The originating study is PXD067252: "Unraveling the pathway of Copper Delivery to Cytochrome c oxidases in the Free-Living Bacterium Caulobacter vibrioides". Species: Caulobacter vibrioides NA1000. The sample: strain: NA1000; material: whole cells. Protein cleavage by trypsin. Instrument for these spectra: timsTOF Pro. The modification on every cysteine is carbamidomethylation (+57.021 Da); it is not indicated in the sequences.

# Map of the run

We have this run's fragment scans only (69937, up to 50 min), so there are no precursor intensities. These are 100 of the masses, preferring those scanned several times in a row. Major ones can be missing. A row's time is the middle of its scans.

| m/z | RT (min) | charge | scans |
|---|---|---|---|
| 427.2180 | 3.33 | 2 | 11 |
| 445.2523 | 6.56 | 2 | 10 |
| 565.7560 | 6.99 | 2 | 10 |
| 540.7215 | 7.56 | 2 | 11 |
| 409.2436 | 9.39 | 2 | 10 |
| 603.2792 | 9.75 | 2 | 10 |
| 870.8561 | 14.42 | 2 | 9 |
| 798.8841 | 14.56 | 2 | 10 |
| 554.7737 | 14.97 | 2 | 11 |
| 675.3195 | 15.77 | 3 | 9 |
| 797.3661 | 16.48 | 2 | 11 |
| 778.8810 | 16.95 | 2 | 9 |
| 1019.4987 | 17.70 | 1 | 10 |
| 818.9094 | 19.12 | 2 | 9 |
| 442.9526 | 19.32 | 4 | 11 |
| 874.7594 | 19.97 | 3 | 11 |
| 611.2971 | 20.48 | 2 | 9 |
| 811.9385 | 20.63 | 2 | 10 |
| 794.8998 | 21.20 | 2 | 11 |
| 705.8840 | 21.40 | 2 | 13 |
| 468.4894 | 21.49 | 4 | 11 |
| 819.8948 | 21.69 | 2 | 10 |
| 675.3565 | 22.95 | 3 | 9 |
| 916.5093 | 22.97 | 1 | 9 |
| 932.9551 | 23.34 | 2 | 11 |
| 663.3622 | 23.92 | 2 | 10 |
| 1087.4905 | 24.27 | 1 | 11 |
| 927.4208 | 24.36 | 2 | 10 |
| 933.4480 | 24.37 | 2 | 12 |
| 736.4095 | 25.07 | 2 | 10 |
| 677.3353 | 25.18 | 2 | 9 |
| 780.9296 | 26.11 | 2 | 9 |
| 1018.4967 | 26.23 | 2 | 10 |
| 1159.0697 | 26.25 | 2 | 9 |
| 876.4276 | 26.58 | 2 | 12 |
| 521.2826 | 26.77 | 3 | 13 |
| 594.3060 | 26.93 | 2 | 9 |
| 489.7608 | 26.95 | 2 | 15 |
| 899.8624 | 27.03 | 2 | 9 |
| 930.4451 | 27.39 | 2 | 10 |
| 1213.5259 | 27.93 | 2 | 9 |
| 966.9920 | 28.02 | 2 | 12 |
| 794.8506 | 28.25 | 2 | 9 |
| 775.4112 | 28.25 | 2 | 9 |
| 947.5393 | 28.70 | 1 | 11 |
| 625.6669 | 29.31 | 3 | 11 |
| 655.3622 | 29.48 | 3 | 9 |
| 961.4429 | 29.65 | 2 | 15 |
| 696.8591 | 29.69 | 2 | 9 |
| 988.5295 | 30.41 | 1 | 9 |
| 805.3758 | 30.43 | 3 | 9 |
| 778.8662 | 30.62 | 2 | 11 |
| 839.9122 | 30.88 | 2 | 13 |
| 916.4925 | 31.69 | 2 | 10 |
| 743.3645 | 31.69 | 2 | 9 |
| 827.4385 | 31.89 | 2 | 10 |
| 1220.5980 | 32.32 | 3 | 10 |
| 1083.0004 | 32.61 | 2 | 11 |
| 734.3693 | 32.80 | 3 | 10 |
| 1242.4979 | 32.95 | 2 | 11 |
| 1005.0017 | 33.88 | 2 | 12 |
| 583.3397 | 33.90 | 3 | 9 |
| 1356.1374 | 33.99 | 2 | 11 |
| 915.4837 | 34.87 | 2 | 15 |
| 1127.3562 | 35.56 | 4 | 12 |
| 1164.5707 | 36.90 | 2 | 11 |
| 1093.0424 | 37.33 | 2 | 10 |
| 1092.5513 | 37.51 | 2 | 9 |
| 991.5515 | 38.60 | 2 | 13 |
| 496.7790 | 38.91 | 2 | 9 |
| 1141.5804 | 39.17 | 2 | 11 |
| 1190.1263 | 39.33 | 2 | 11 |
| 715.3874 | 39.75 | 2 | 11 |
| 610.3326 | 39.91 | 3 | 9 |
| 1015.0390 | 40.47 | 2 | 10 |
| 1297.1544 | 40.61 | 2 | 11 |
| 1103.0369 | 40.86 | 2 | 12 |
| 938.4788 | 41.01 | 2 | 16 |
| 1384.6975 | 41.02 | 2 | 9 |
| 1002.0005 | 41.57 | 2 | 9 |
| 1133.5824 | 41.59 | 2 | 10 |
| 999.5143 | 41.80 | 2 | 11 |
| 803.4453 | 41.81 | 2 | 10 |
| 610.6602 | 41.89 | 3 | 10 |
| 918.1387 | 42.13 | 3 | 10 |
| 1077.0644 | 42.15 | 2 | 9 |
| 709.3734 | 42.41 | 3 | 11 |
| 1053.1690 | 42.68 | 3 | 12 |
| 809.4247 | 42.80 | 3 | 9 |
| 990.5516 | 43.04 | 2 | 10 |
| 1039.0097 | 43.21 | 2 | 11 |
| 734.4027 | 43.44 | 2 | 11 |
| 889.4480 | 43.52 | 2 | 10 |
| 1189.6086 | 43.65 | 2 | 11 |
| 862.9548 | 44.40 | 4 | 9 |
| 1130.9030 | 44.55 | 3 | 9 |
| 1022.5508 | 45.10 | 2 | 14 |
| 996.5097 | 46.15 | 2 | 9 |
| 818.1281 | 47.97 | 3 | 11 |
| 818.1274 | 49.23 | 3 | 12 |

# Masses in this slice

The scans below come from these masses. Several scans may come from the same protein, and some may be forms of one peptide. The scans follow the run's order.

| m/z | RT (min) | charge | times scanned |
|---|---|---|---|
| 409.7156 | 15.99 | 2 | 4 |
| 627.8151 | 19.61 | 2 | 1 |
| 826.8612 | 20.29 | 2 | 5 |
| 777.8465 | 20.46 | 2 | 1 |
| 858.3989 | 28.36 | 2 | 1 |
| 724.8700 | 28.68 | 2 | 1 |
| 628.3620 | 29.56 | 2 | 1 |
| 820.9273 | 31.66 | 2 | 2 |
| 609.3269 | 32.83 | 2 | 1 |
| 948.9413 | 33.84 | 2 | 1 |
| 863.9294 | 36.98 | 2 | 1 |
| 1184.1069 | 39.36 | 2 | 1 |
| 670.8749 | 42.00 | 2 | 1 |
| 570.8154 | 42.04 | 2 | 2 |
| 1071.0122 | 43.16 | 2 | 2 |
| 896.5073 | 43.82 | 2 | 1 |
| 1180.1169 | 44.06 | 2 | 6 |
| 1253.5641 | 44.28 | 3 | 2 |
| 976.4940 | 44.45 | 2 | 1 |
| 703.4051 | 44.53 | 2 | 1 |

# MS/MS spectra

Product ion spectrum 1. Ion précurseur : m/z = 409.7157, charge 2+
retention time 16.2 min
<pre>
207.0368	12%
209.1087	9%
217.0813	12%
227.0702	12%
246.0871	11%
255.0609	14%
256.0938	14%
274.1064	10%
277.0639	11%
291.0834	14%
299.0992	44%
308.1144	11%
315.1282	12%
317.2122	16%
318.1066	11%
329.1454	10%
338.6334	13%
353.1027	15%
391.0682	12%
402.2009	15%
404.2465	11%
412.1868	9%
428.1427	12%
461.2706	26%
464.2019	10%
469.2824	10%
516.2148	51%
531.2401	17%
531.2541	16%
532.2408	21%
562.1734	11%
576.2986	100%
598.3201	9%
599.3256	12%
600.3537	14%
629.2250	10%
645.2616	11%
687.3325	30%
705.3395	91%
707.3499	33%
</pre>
Possible sequences:
1. LEDGSGLK [very strong, 99%]
From: Two-component receiver protein SpdR (spdR, A0A0H3C6B9)
Fragment assignments: y6 576.30, y7 705.34, y7-H2O 687.33, y5 461.27, y3 317.21, y4 404.25

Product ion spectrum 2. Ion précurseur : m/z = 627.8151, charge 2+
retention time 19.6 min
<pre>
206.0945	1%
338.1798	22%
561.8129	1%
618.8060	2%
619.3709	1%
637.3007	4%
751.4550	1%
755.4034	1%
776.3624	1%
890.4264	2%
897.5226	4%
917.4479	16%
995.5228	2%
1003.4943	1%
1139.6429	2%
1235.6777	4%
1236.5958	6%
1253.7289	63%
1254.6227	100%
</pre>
Possible sequences:
1. AYLNRPSDYR [weak, 60%]
From: Peptidoglycan binding domain/FecR protein (CCNA_03435, A0A0H3CEX3), if the peptide is right
Fragment assignments: precursor 1254.62, y2 338.18, b8 917.45, y5 637.30, y7-NH3 890.43, precursor-H2O^2 618.81, y8-NH3 1003.49, y6-NH3 776.36

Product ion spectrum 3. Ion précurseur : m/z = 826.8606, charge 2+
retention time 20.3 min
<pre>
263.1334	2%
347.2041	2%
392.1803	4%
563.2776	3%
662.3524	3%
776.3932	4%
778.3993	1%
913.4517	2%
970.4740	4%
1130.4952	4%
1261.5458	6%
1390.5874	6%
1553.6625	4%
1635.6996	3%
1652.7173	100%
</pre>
Possible sequences:
1. VYEMCGHNVSETAR [very strong, 99%]
From: Two-component receiver protein SpdR (spdR, A0A0H3C6B9)
Fragment assignments: precursor 1652.72, y11 1261.55, y12 1390.59, y13 1553.66, b3 392.18, y7 776.39, y10 1130.50, y9 970.47, y5 563.28, y6 662.35, y8 913.45, y3 347.20

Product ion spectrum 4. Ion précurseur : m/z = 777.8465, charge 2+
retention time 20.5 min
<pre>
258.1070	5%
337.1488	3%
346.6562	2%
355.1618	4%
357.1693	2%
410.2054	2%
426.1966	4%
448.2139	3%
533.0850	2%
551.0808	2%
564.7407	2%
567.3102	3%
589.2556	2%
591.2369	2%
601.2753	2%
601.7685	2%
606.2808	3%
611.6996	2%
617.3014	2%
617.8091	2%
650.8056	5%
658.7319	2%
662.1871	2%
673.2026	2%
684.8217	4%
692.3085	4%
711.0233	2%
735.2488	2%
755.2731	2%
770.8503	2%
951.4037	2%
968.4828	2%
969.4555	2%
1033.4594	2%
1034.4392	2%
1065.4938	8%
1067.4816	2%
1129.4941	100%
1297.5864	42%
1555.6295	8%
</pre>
Possible sequences:
1. DAAPAPPENPM(ox)SADR [strong, 90%]
From: Two-component receiver protein SpdR (spdR, A0A0H3C6B9)
Fragment assignments: y10 1129.49, y12 1297.59, y10-CH4SO 1065.49, b3 258.11, y13^2 684.82, y6 692.31, b4 355.16, b5 426.20, b4-H2O 337.15, y4 448.21

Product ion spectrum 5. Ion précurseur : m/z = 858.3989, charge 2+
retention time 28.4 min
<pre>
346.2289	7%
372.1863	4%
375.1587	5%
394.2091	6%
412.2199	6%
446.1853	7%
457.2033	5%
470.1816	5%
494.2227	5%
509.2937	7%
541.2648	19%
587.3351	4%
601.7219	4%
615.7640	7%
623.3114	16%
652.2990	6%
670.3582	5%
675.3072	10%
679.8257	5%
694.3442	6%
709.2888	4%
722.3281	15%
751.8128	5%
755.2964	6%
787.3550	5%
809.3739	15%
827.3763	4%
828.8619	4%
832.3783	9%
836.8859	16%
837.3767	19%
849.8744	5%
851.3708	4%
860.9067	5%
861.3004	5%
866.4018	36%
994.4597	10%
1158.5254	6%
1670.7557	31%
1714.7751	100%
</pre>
Possible sequences: none found

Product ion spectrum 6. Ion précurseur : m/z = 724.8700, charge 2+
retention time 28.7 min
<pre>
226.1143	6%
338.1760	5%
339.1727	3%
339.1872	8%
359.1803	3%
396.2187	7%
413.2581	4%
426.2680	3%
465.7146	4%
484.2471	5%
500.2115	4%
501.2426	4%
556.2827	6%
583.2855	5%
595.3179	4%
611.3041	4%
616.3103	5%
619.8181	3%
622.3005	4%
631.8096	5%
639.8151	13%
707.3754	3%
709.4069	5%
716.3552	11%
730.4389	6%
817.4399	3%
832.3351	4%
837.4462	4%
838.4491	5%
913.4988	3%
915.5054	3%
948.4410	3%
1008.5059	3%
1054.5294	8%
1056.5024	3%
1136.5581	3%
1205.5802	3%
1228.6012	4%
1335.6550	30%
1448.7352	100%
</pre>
Possible sequences:
1. IGPQSELEKEYR [very strong, 99%]
From: Dual-specificity RNA pseudouridine synthase RluF (CCNA_00898, A0A0H3C4W2)
Fragment assignments: precursor 1448.74, y11 1335.66, y10^2 639.82, precursor-NH3^2 716.36, b4 396.22, b10^2 556.28, y2 338.18, y6 837.45, y4 595.32, b7-H2O 707.38

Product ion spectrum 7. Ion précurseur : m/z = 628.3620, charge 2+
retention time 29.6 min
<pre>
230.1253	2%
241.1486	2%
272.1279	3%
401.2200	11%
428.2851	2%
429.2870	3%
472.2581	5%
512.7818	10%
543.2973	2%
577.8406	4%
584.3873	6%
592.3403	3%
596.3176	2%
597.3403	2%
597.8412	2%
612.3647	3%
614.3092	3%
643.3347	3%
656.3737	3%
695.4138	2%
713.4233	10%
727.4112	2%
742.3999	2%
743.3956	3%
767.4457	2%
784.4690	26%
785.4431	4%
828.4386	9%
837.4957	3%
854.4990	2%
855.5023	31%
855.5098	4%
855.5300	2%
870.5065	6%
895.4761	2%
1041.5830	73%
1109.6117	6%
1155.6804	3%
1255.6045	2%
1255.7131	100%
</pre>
Possible sequences:
1. TLWAAERPAIK [very strong, 99%]
From: Cytochrome c family protein (CCNA_00593, A0A0H3C5U3)
Fragment assignments: precursor 1255.71, y9 1041.58, y8 855.50, y7 784.47, b3 401.22, y9-NH3^2 512.78, y6 713.42, b7 828.44, y5 584.39, b10 1109.61, b4 472.26, y10^2 577.84, y8-H2O 837.50, y4 428.29, b5 543.30, y7-NH3 767.45, y6-H2O 695.41

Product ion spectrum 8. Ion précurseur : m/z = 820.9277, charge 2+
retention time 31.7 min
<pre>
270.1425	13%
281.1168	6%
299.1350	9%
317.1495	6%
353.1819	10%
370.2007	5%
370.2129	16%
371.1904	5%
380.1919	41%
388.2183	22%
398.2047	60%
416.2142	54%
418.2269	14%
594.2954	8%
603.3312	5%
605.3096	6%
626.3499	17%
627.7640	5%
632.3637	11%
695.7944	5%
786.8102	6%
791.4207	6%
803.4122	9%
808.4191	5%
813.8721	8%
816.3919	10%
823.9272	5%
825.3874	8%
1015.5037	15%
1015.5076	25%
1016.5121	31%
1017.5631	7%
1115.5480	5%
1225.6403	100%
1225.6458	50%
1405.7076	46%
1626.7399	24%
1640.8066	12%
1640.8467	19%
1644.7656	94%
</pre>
Possible sequences:
1. AGSTVPLPNGDITPSSK [strong, 90%]
From: Cytochrome c family protein (CCNA_00593, A0A0H3C5U3)
Fragment assignments: y12 1225.64, b5-H2O 398.20, b5 416.21, a5 388.22, precursor 1640.85, b7 626.35, y10 1015.50, y4 418.23, y6 632.36, b4-H2O 299.14, b4 317.15

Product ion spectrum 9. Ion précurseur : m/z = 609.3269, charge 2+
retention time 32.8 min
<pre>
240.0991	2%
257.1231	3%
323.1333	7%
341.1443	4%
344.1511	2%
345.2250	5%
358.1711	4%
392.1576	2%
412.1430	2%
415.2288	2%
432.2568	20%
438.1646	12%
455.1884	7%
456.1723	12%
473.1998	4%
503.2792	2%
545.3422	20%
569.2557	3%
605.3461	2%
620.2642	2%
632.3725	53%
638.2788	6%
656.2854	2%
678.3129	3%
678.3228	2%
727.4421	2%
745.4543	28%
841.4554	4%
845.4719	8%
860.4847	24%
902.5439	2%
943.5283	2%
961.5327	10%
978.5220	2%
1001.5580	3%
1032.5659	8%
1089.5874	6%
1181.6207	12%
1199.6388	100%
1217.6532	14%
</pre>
Possible sequences:
1. QGATDLSLSGIR [very strong, 99%]
From: Cytochrome c family protein (CCNA_00593, A0A0H3C5U3)
Fragment assignments: y6 632.37, y7 745.45, y8 860.48, y4 432.26, y5 545.34, precursor 1217.65, b5-NH3 456.17, y9 961.53, y10 1032.57, b5-H2O 455.19, y11 1089.59, y3 345.23, b4-NH3 341.14, b5 473.20, b4 358.17, b6-NH3 569.26, b3 257.12, y4-NH3 415.23, b3-NH3 240.10, b7-NH3 656.29, y9-H2O 943.53, y7-H2O 727.44

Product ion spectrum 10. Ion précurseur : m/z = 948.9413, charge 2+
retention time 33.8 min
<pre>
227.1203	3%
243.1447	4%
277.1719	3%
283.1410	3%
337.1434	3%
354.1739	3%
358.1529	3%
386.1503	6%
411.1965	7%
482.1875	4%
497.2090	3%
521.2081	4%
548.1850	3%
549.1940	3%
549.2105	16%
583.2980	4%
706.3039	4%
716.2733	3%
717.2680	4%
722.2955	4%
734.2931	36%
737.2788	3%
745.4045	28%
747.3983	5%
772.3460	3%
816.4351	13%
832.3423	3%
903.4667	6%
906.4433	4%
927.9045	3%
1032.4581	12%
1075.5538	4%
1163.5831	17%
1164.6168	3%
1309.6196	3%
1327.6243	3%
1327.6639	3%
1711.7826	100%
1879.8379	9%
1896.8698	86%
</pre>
Possible sequences:
1. GQPAGCYPYSAPMQITR [very strong, 99%]
From: Cytochrome c family protein (CCNA_00593, A0A0H3C5U3)
Fragment assignments: y15 1711.78, precursor 1896.87, b7 734.29, y6 745.40, y10 1163.58, internal-PAGCY 549.21, y7 816.44, b5 411.20, internal-PAGC 386.15, y8 903.47, b7-NH3 717.27, y13^2 772.35, b4-NH3 337.14, b3 283.14, b4 354.17, b7-H2O 716.27, y11-NH3 1309.62

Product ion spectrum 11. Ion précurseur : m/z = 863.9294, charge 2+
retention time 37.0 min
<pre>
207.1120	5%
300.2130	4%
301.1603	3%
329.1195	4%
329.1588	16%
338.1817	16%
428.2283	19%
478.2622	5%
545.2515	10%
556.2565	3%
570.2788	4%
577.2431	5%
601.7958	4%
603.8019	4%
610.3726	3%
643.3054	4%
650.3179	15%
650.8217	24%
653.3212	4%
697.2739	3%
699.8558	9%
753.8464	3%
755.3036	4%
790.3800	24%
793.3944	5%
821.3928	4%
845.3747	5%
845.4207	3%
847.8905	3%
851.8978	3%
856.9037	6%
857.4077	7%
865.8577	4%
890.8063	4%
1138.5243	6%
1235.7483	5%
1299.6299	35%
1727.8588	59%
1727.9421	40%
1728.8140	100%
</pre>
Possible sequences:
1. AAWVPLPSDHSLDYR [very strong, 99%]
From: Cytochrome c family protein (CCNA_00593, A0A0H3C5U3)
Fragment assignments: y11 1299.63, y6 790.38, y11^2 M+1 650.82, b4 428.23, y2 338.18, b3 329.16, y11^2 650.32, y9^2 545.25, y12^2 699.86, y5 653.32, y10^2 601.80, a3 301.16

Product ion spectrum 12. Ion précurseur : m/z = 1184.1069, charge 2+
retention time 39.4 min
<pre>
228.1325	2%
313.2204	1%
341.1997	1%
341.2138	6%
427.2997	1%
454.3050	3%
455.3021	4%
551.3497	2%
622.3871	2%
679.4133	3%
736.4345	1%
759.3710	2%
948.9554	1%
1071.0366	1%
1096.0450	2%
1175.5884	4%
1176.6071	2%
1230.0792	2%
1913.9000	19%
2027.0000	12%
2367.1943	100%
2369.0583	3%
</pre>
Possible sequences:
1. GGLILPAGGGATGATLDADCLGNPAK [strong, 90%]
From: Cytochrome c family protein (CCNA_00593, A0A0H3C5U3)
Fragment assignments: precursor 2367.19, y21 1913.90, y22 2027.00, b4 341.21, precursor-NH3^2 1175.59, b8 679.41, b5 454.31, b6 551.35, y7 759.37, b3 228.13, b7 622.39, a4 313.22, y21-NH3^2 948.96, b9 736.43

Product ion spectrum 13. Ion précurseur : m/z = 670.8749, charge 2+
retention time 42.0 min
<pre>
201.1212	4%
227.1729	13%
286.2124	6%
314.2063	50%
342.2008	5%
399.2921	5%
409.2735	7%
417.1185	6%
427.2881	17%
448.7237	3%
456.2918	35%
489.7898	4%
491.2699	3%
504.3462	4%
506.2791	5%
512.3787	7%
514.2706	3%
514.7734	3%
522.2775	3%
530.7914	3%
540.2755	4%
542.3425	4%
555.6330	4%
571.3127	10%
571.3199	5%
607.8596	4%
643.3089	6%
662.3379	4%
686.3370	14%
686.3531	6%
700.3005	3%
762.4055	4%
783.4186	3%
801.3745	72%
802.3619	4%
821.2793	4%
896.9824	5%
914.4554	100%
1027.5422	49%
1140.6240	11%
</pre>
Possible sequences:
1. SLLLLDDDAPLR [very strong, 99%]
From: Two-component receiver protein SpdR (spdR, A0A0H3C6B9)
Fragment assignments: y8 914.46, y7 801.37, b3 314.21, y9 1027.54, y4 456.29, b4 427.29, internal-LL 227.17, y10 1140.62, b4-H2O 409.27, y6 686.35, a3 286.21, y5 571.32, internal-LLD 342.20, b2 201.12, y8-H2O^2 448.72, y9^2 M+1 514.77, y9^2 514.27

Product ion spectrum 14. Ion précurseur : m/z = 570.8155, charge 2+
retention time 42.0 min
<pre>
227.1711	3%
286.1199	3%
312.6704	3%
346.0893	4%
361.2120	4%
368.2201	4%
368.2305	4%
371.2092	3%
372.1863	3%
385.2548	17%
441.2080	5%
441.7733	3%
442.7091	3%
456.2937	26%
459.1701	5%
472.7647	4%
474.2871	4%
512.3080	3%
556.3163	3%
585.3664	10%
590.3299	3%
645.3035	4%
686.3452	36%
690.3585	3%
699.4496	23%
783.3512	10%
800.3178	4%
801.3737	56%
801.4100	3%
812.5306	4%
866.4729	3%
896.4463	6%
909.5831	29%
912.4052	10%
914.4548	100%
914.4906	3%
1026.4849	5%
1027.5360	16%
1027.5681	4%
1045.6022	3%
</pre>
Relative to scan 13, the neutral mass is about 200.12 Da lighter. Shared peaks include scan 13's y4, y6, y7, y8 and y9. Shifted by that mass: that scan's b4 to 227.17 (b2 here).
Possible sequences:
1. LLLDDDAPLR [very strong, 99%]
From: Two-component receiver protein SpdR (spdR, A0A0H3C6B9)
Fragment assignments: y8 914.45, y7 801.37, y6 686.35, y4 456.29, y3 385.25, y9 1027.54, y7-H2O 783.35, y8-H2O 896.45, internal-LDDD 459.17, y3-NH3 368.23, internal-DDD 346.09, b2 227.17

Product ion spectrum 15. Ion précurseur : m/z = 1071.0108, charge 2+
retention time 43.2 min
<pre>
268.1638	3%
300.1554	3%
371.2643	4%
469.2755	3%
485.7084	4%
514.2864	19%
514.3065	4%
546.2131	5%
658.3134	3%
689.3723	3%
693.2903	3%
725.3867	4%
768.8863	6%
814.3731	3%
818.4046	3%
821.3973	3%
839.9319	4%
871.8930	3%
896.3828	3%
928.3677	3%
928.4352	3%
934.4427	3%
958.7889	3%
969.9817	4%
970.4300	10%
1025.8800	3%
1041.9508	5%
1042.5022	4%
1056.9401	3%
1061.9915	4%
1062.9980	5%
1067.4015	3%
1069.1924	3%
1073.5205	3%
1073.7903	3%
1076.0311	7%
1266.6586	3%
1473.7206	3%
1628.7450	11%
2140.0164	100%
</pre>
Possible sequences:
1. LTAIDPGGLEGFPADYSFDR [weak, 60%]
2. LTALDPGGLEGFPADYSFDR [very weak, 30%]
From: Peptidoglycan binding domain/FecR protein (CCNA_03435, A0A0H3CEX3)
Fragment assignments (best match): b5 514.29, y8 970.43, b8 725.39, b3-H2O 268.16, y15^2 814.37, y17^2 928.44, y16^2 871.89

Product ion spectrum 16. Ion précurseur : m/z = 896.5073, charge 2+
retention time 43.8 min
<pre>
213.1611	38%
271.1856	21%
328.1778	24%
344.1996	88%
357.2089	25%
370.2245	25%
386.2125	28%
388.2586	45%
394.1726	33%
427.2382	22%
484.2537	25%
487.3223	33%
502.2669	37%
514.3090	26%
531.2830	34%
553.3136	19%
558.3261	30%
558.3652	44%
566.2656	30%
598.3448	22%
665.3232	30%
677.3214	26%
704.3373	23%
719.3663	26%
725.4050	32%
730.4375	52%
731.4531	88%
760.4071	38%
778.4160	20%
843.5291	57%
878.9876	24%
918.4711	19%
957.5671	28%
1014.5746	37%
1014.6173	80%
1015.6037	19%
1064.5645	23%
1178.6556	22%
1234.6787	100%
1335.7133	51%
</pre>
Possible sequences:
1. VIMLTGYGNIATAVAAVK [very strong, 99%]
From: Two-component receiver protein SpdR (spdR, A0A0H3C6B9)
Fragment assignments: y13 1234.68, b3 344.20, y9 843.53, y8 730.44, y14 1335.71, y4 388.26, y6 558.37, b2 213.16, b7-H2O 760.41, y11 1014.57, y5 487.32, b5 558.33, y10 957.57, b7 778.42

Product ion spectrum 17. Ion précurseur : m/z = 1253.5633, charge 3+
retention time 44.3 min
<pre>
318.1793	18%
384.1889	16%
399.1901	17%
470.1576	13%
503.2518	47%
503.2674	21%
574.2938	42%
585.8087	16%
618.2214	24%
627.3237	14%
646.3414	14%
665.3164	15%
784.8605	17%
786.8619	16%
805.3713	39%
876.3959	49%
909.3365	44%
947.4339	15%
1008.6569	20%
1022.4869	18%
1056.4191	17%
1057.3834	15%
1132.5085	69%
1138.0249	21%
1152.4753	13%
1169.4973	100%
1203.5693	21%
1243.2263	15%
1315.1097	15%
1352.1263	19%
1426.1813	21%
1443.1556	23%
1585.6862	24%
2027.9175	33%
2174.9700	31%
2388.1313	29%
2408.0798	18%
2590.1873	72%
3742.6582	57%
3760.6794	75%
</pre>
Possible sequences:
1. MNQDEYQFITTNVFSGSDLTTYAGQAACAAGQNGK [strong, 90%]
From: Cytochrome c family protein (CCNA_00593, A0A0H3C5U3)
Fragment assignments: b9 1169.50, y26 2590.19, y12 1132.51, y9 876.40, y5 503.25, b7 909.34, y6 574.29, y8 805.37, y21 2027.92, y22 2174.97, y24 2388.13, b5 618.22, y13 1203.57, y27^2 1352.13, y3 318.18, y16^2 784.86, b8 1056.42, y10 947.43, b9-NH3 1152.48

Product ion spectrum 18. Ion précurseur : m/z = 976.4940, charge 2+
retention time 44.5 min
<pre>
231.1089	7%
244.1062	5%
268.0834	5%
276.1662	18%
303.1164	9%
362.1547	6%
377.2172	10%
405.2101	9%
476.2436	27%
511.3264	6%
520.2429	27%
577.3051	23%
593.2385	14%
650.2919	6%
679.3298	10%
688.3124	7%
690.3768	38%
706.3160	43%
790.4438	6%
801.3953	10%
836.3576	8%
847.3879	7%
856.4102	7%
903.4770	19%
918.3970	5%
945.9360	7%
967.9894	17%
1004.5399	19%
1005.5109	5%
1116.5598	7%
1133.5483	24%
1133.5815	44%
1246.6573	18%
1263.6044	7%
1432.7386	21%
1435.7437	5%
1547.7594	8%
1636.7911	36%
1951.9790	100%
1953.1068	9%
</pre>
Possible sequences:
1. GIAYDWIETNVLTAETR [very strong, 99%]
From: Glutathione S-transferase (CCNA_01182, A0A0H3C5T7)
Fragment assignments: precursor 1951.98, y10 1133.58, b6 706.32, y6 690.38, b5 520.24, y4 476.24, y5 577.31, y12 1432.74, y9 1004.54, y8 903.48, y11 1246.66, y2 276.17, precursor-NH3^2 967.99, a4 377.22, b7-H2O 801.40, b4 405.21, b14 1547.76, y10-NH3 1116.56, b6-H2O 688.31

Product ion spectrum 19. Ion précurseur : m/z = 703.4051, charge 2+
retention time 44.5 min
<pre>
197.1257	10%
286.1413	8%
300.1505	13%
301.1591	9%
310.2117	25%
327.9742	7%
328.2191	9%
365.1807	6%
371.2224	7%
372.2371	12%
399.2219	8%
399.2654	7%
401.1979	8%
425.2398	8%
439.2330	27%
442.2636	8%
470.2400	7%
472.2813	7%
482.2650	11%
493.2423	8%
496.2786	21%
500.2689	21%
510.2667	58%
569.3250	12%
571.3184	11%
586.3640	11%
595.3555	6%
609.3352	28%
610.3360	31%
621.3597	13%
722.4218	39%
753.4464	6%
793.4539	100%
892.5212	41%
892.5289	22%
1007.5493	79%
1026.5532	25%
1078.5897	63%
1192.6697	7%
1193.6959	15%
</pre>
Possible sequences:
1. LTLADVALVAYTR [very strong, 99%]
From: Glutathione S-transferase (CCNA_01182, A0A0H3C5T7)
Fragment assignments: y7 793.45, y9 1007.55, y10 1078.59, y4 510.27, y6 722.42, y5 609.34, y3 439.23, b3-H2O 310.21, y8 892.53, b5-H2O 496.28, b2-H2O 197.13, b3 328.22, y4-NH3 493.24, internal-ADV 286.14, internal-LADV 399.22, b4 399.27, b6-H2O 595.36

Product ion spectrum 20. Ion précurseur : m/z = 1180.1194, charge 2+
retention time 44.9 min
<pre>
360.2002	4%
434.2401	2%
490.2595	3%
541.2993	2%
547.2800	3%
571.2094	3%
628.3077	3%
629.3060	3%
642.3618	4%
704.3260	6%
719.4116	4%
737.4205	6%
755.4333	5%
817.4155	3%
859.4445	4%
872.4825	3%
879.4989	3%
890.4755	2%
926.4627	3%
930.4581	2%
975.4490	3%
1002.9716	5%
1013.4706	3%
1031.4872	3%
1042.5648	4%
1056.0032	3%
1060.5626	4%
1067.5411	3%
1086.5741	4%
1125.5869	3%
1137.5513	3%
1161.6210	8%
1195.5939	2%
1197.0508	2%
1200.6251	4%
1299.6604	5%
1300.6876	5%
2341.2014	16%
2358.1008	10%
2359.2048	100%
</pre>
Possible sequences:
1. STPIAATLSAFTGPVQIETNGQR [strong, 90%]
From: Peptidoglycan binding domain/FecR protein (CCNA_03435, A0A0H3CEX3)
Fragment assignments: b12 1161.62, y6 704.33, b8-H2O 737.42, b8 755.43, y12 1299.66, b13-H2O 1200.63, y3 360.20, y16^2 859.44, b11 1060.56, b11-H2O 1042.56, y7 817.42, b6 541.30

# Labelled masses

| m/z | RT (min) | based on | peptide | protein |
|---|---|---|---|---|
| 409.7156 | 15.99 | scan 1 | LEDGSGLK | spdR |
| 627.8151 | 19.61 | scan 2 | AYLNRPSDYR (uncertain) | Peptidoglycan binding domain/FecR protein (A0A0H3CEX3), if the peptide is right |
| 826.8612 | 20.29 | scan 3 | VYEMCGHNVSETAR | spdR |
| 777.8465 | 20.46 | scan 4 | DAAPAPPENPM(ox)SADR | spdR |
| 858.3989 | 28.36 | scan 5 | unassigned | - |
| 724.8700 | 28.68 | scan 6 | IGPQSELEKEYR | Dual-specificity RNA pseudouridine synthase RluF (A0A0H3C4W2) |
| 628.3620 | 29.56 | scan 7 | TLWAAERPAIK | Cytochrome c family protein (A0A0H3C5U3) |
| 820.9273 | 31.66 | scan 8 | AGSTVPLPNGDITPSSK | Cytochrome c family protein (A0A0H3C5U3) |
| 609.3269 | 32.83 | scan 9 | QGATDLSLSGIR | Cytochrome c family protein (A0A0H3C5U3) |
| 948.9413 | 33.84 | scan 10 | GQPAGCYPYSAPMQITR | Cytochrome c family protein (A0A0H3C5U3) |
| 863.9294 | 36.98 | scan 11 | AAWVPLPSDHSLDYR | Cytochrome c family protein (A0A0H3C5U3) |
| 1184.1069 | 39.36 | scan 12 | GGLILPAGGGATGATLDADCLGNPAK | Cytochrome c family protein (A0A0H3C5U3) |
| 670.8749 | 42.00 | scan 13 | SLLLLDDDAPLR | spdR |
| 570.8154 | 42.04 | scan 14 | LLLDDDAPLR | spdR |
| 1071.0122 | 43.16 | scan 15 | LTAIDPGGLEGFPADYSFDR (I or L uncertain) | Peptidoglycan binding domain/FecR protein (A0A0H3CEX3) |
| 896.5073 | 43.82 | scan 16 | VIMLTGYGNIATAVAAVK | spdR |
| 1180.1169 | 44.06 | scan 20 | STPIAATLSAFTGPVQIETNGQR | Peptidoglycan binding domain/FecR protein (A0A0H3CEX3) |
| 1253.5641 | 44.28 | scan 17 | MNQDEYQFITTNVFSGSDLTTYAGQAACAAGQNGK | Cytochrome c family protein (A0A0H3C5U3) |
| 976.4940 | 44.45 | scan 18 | GIAYDWIETNVLTAETR | Glutathione S-transferase (A0A0H3C5T7) |
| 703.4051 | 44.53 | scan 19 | LTLADVALVAYTR | Glutathione S-transferase (A0A0H3C5T7) |

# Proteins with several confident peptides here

- Scans 1, 3, 4, 13, 14 and 16: 6 peptides of Two-component receiver protein SpdR (spdR, A0A0H3C6B9). These scans cover residues 15-26, 67-74, 88-105, 130-144 and 153-166 of its 185 residues.
- Scans 7, 8, 9, 10, 11, 12 and 17: 7 peptides of Cytochrome c family protein (CCNA_00593, A0A0H3C5U3). These scans cover residues 136-146, 154-165, 187-247, 259-273, 378-394 and 438-454 of its 527 residues.
- Scans 15 and 20: 2 peptides of Peptidoglycan binding domain/FecR protein (CCNA_03435, A0A0H3CEX3). These scans cover residues 97-119 and 340-359 of its 457 residues. Scan 2 may belong here too.
- Scans 18 and 19: 2 peptides of Glutathione S-transferase (CCNA_01182, A0A0H3C5T7). These scans cover residues 27-43 and 156-168 of its 197 residues.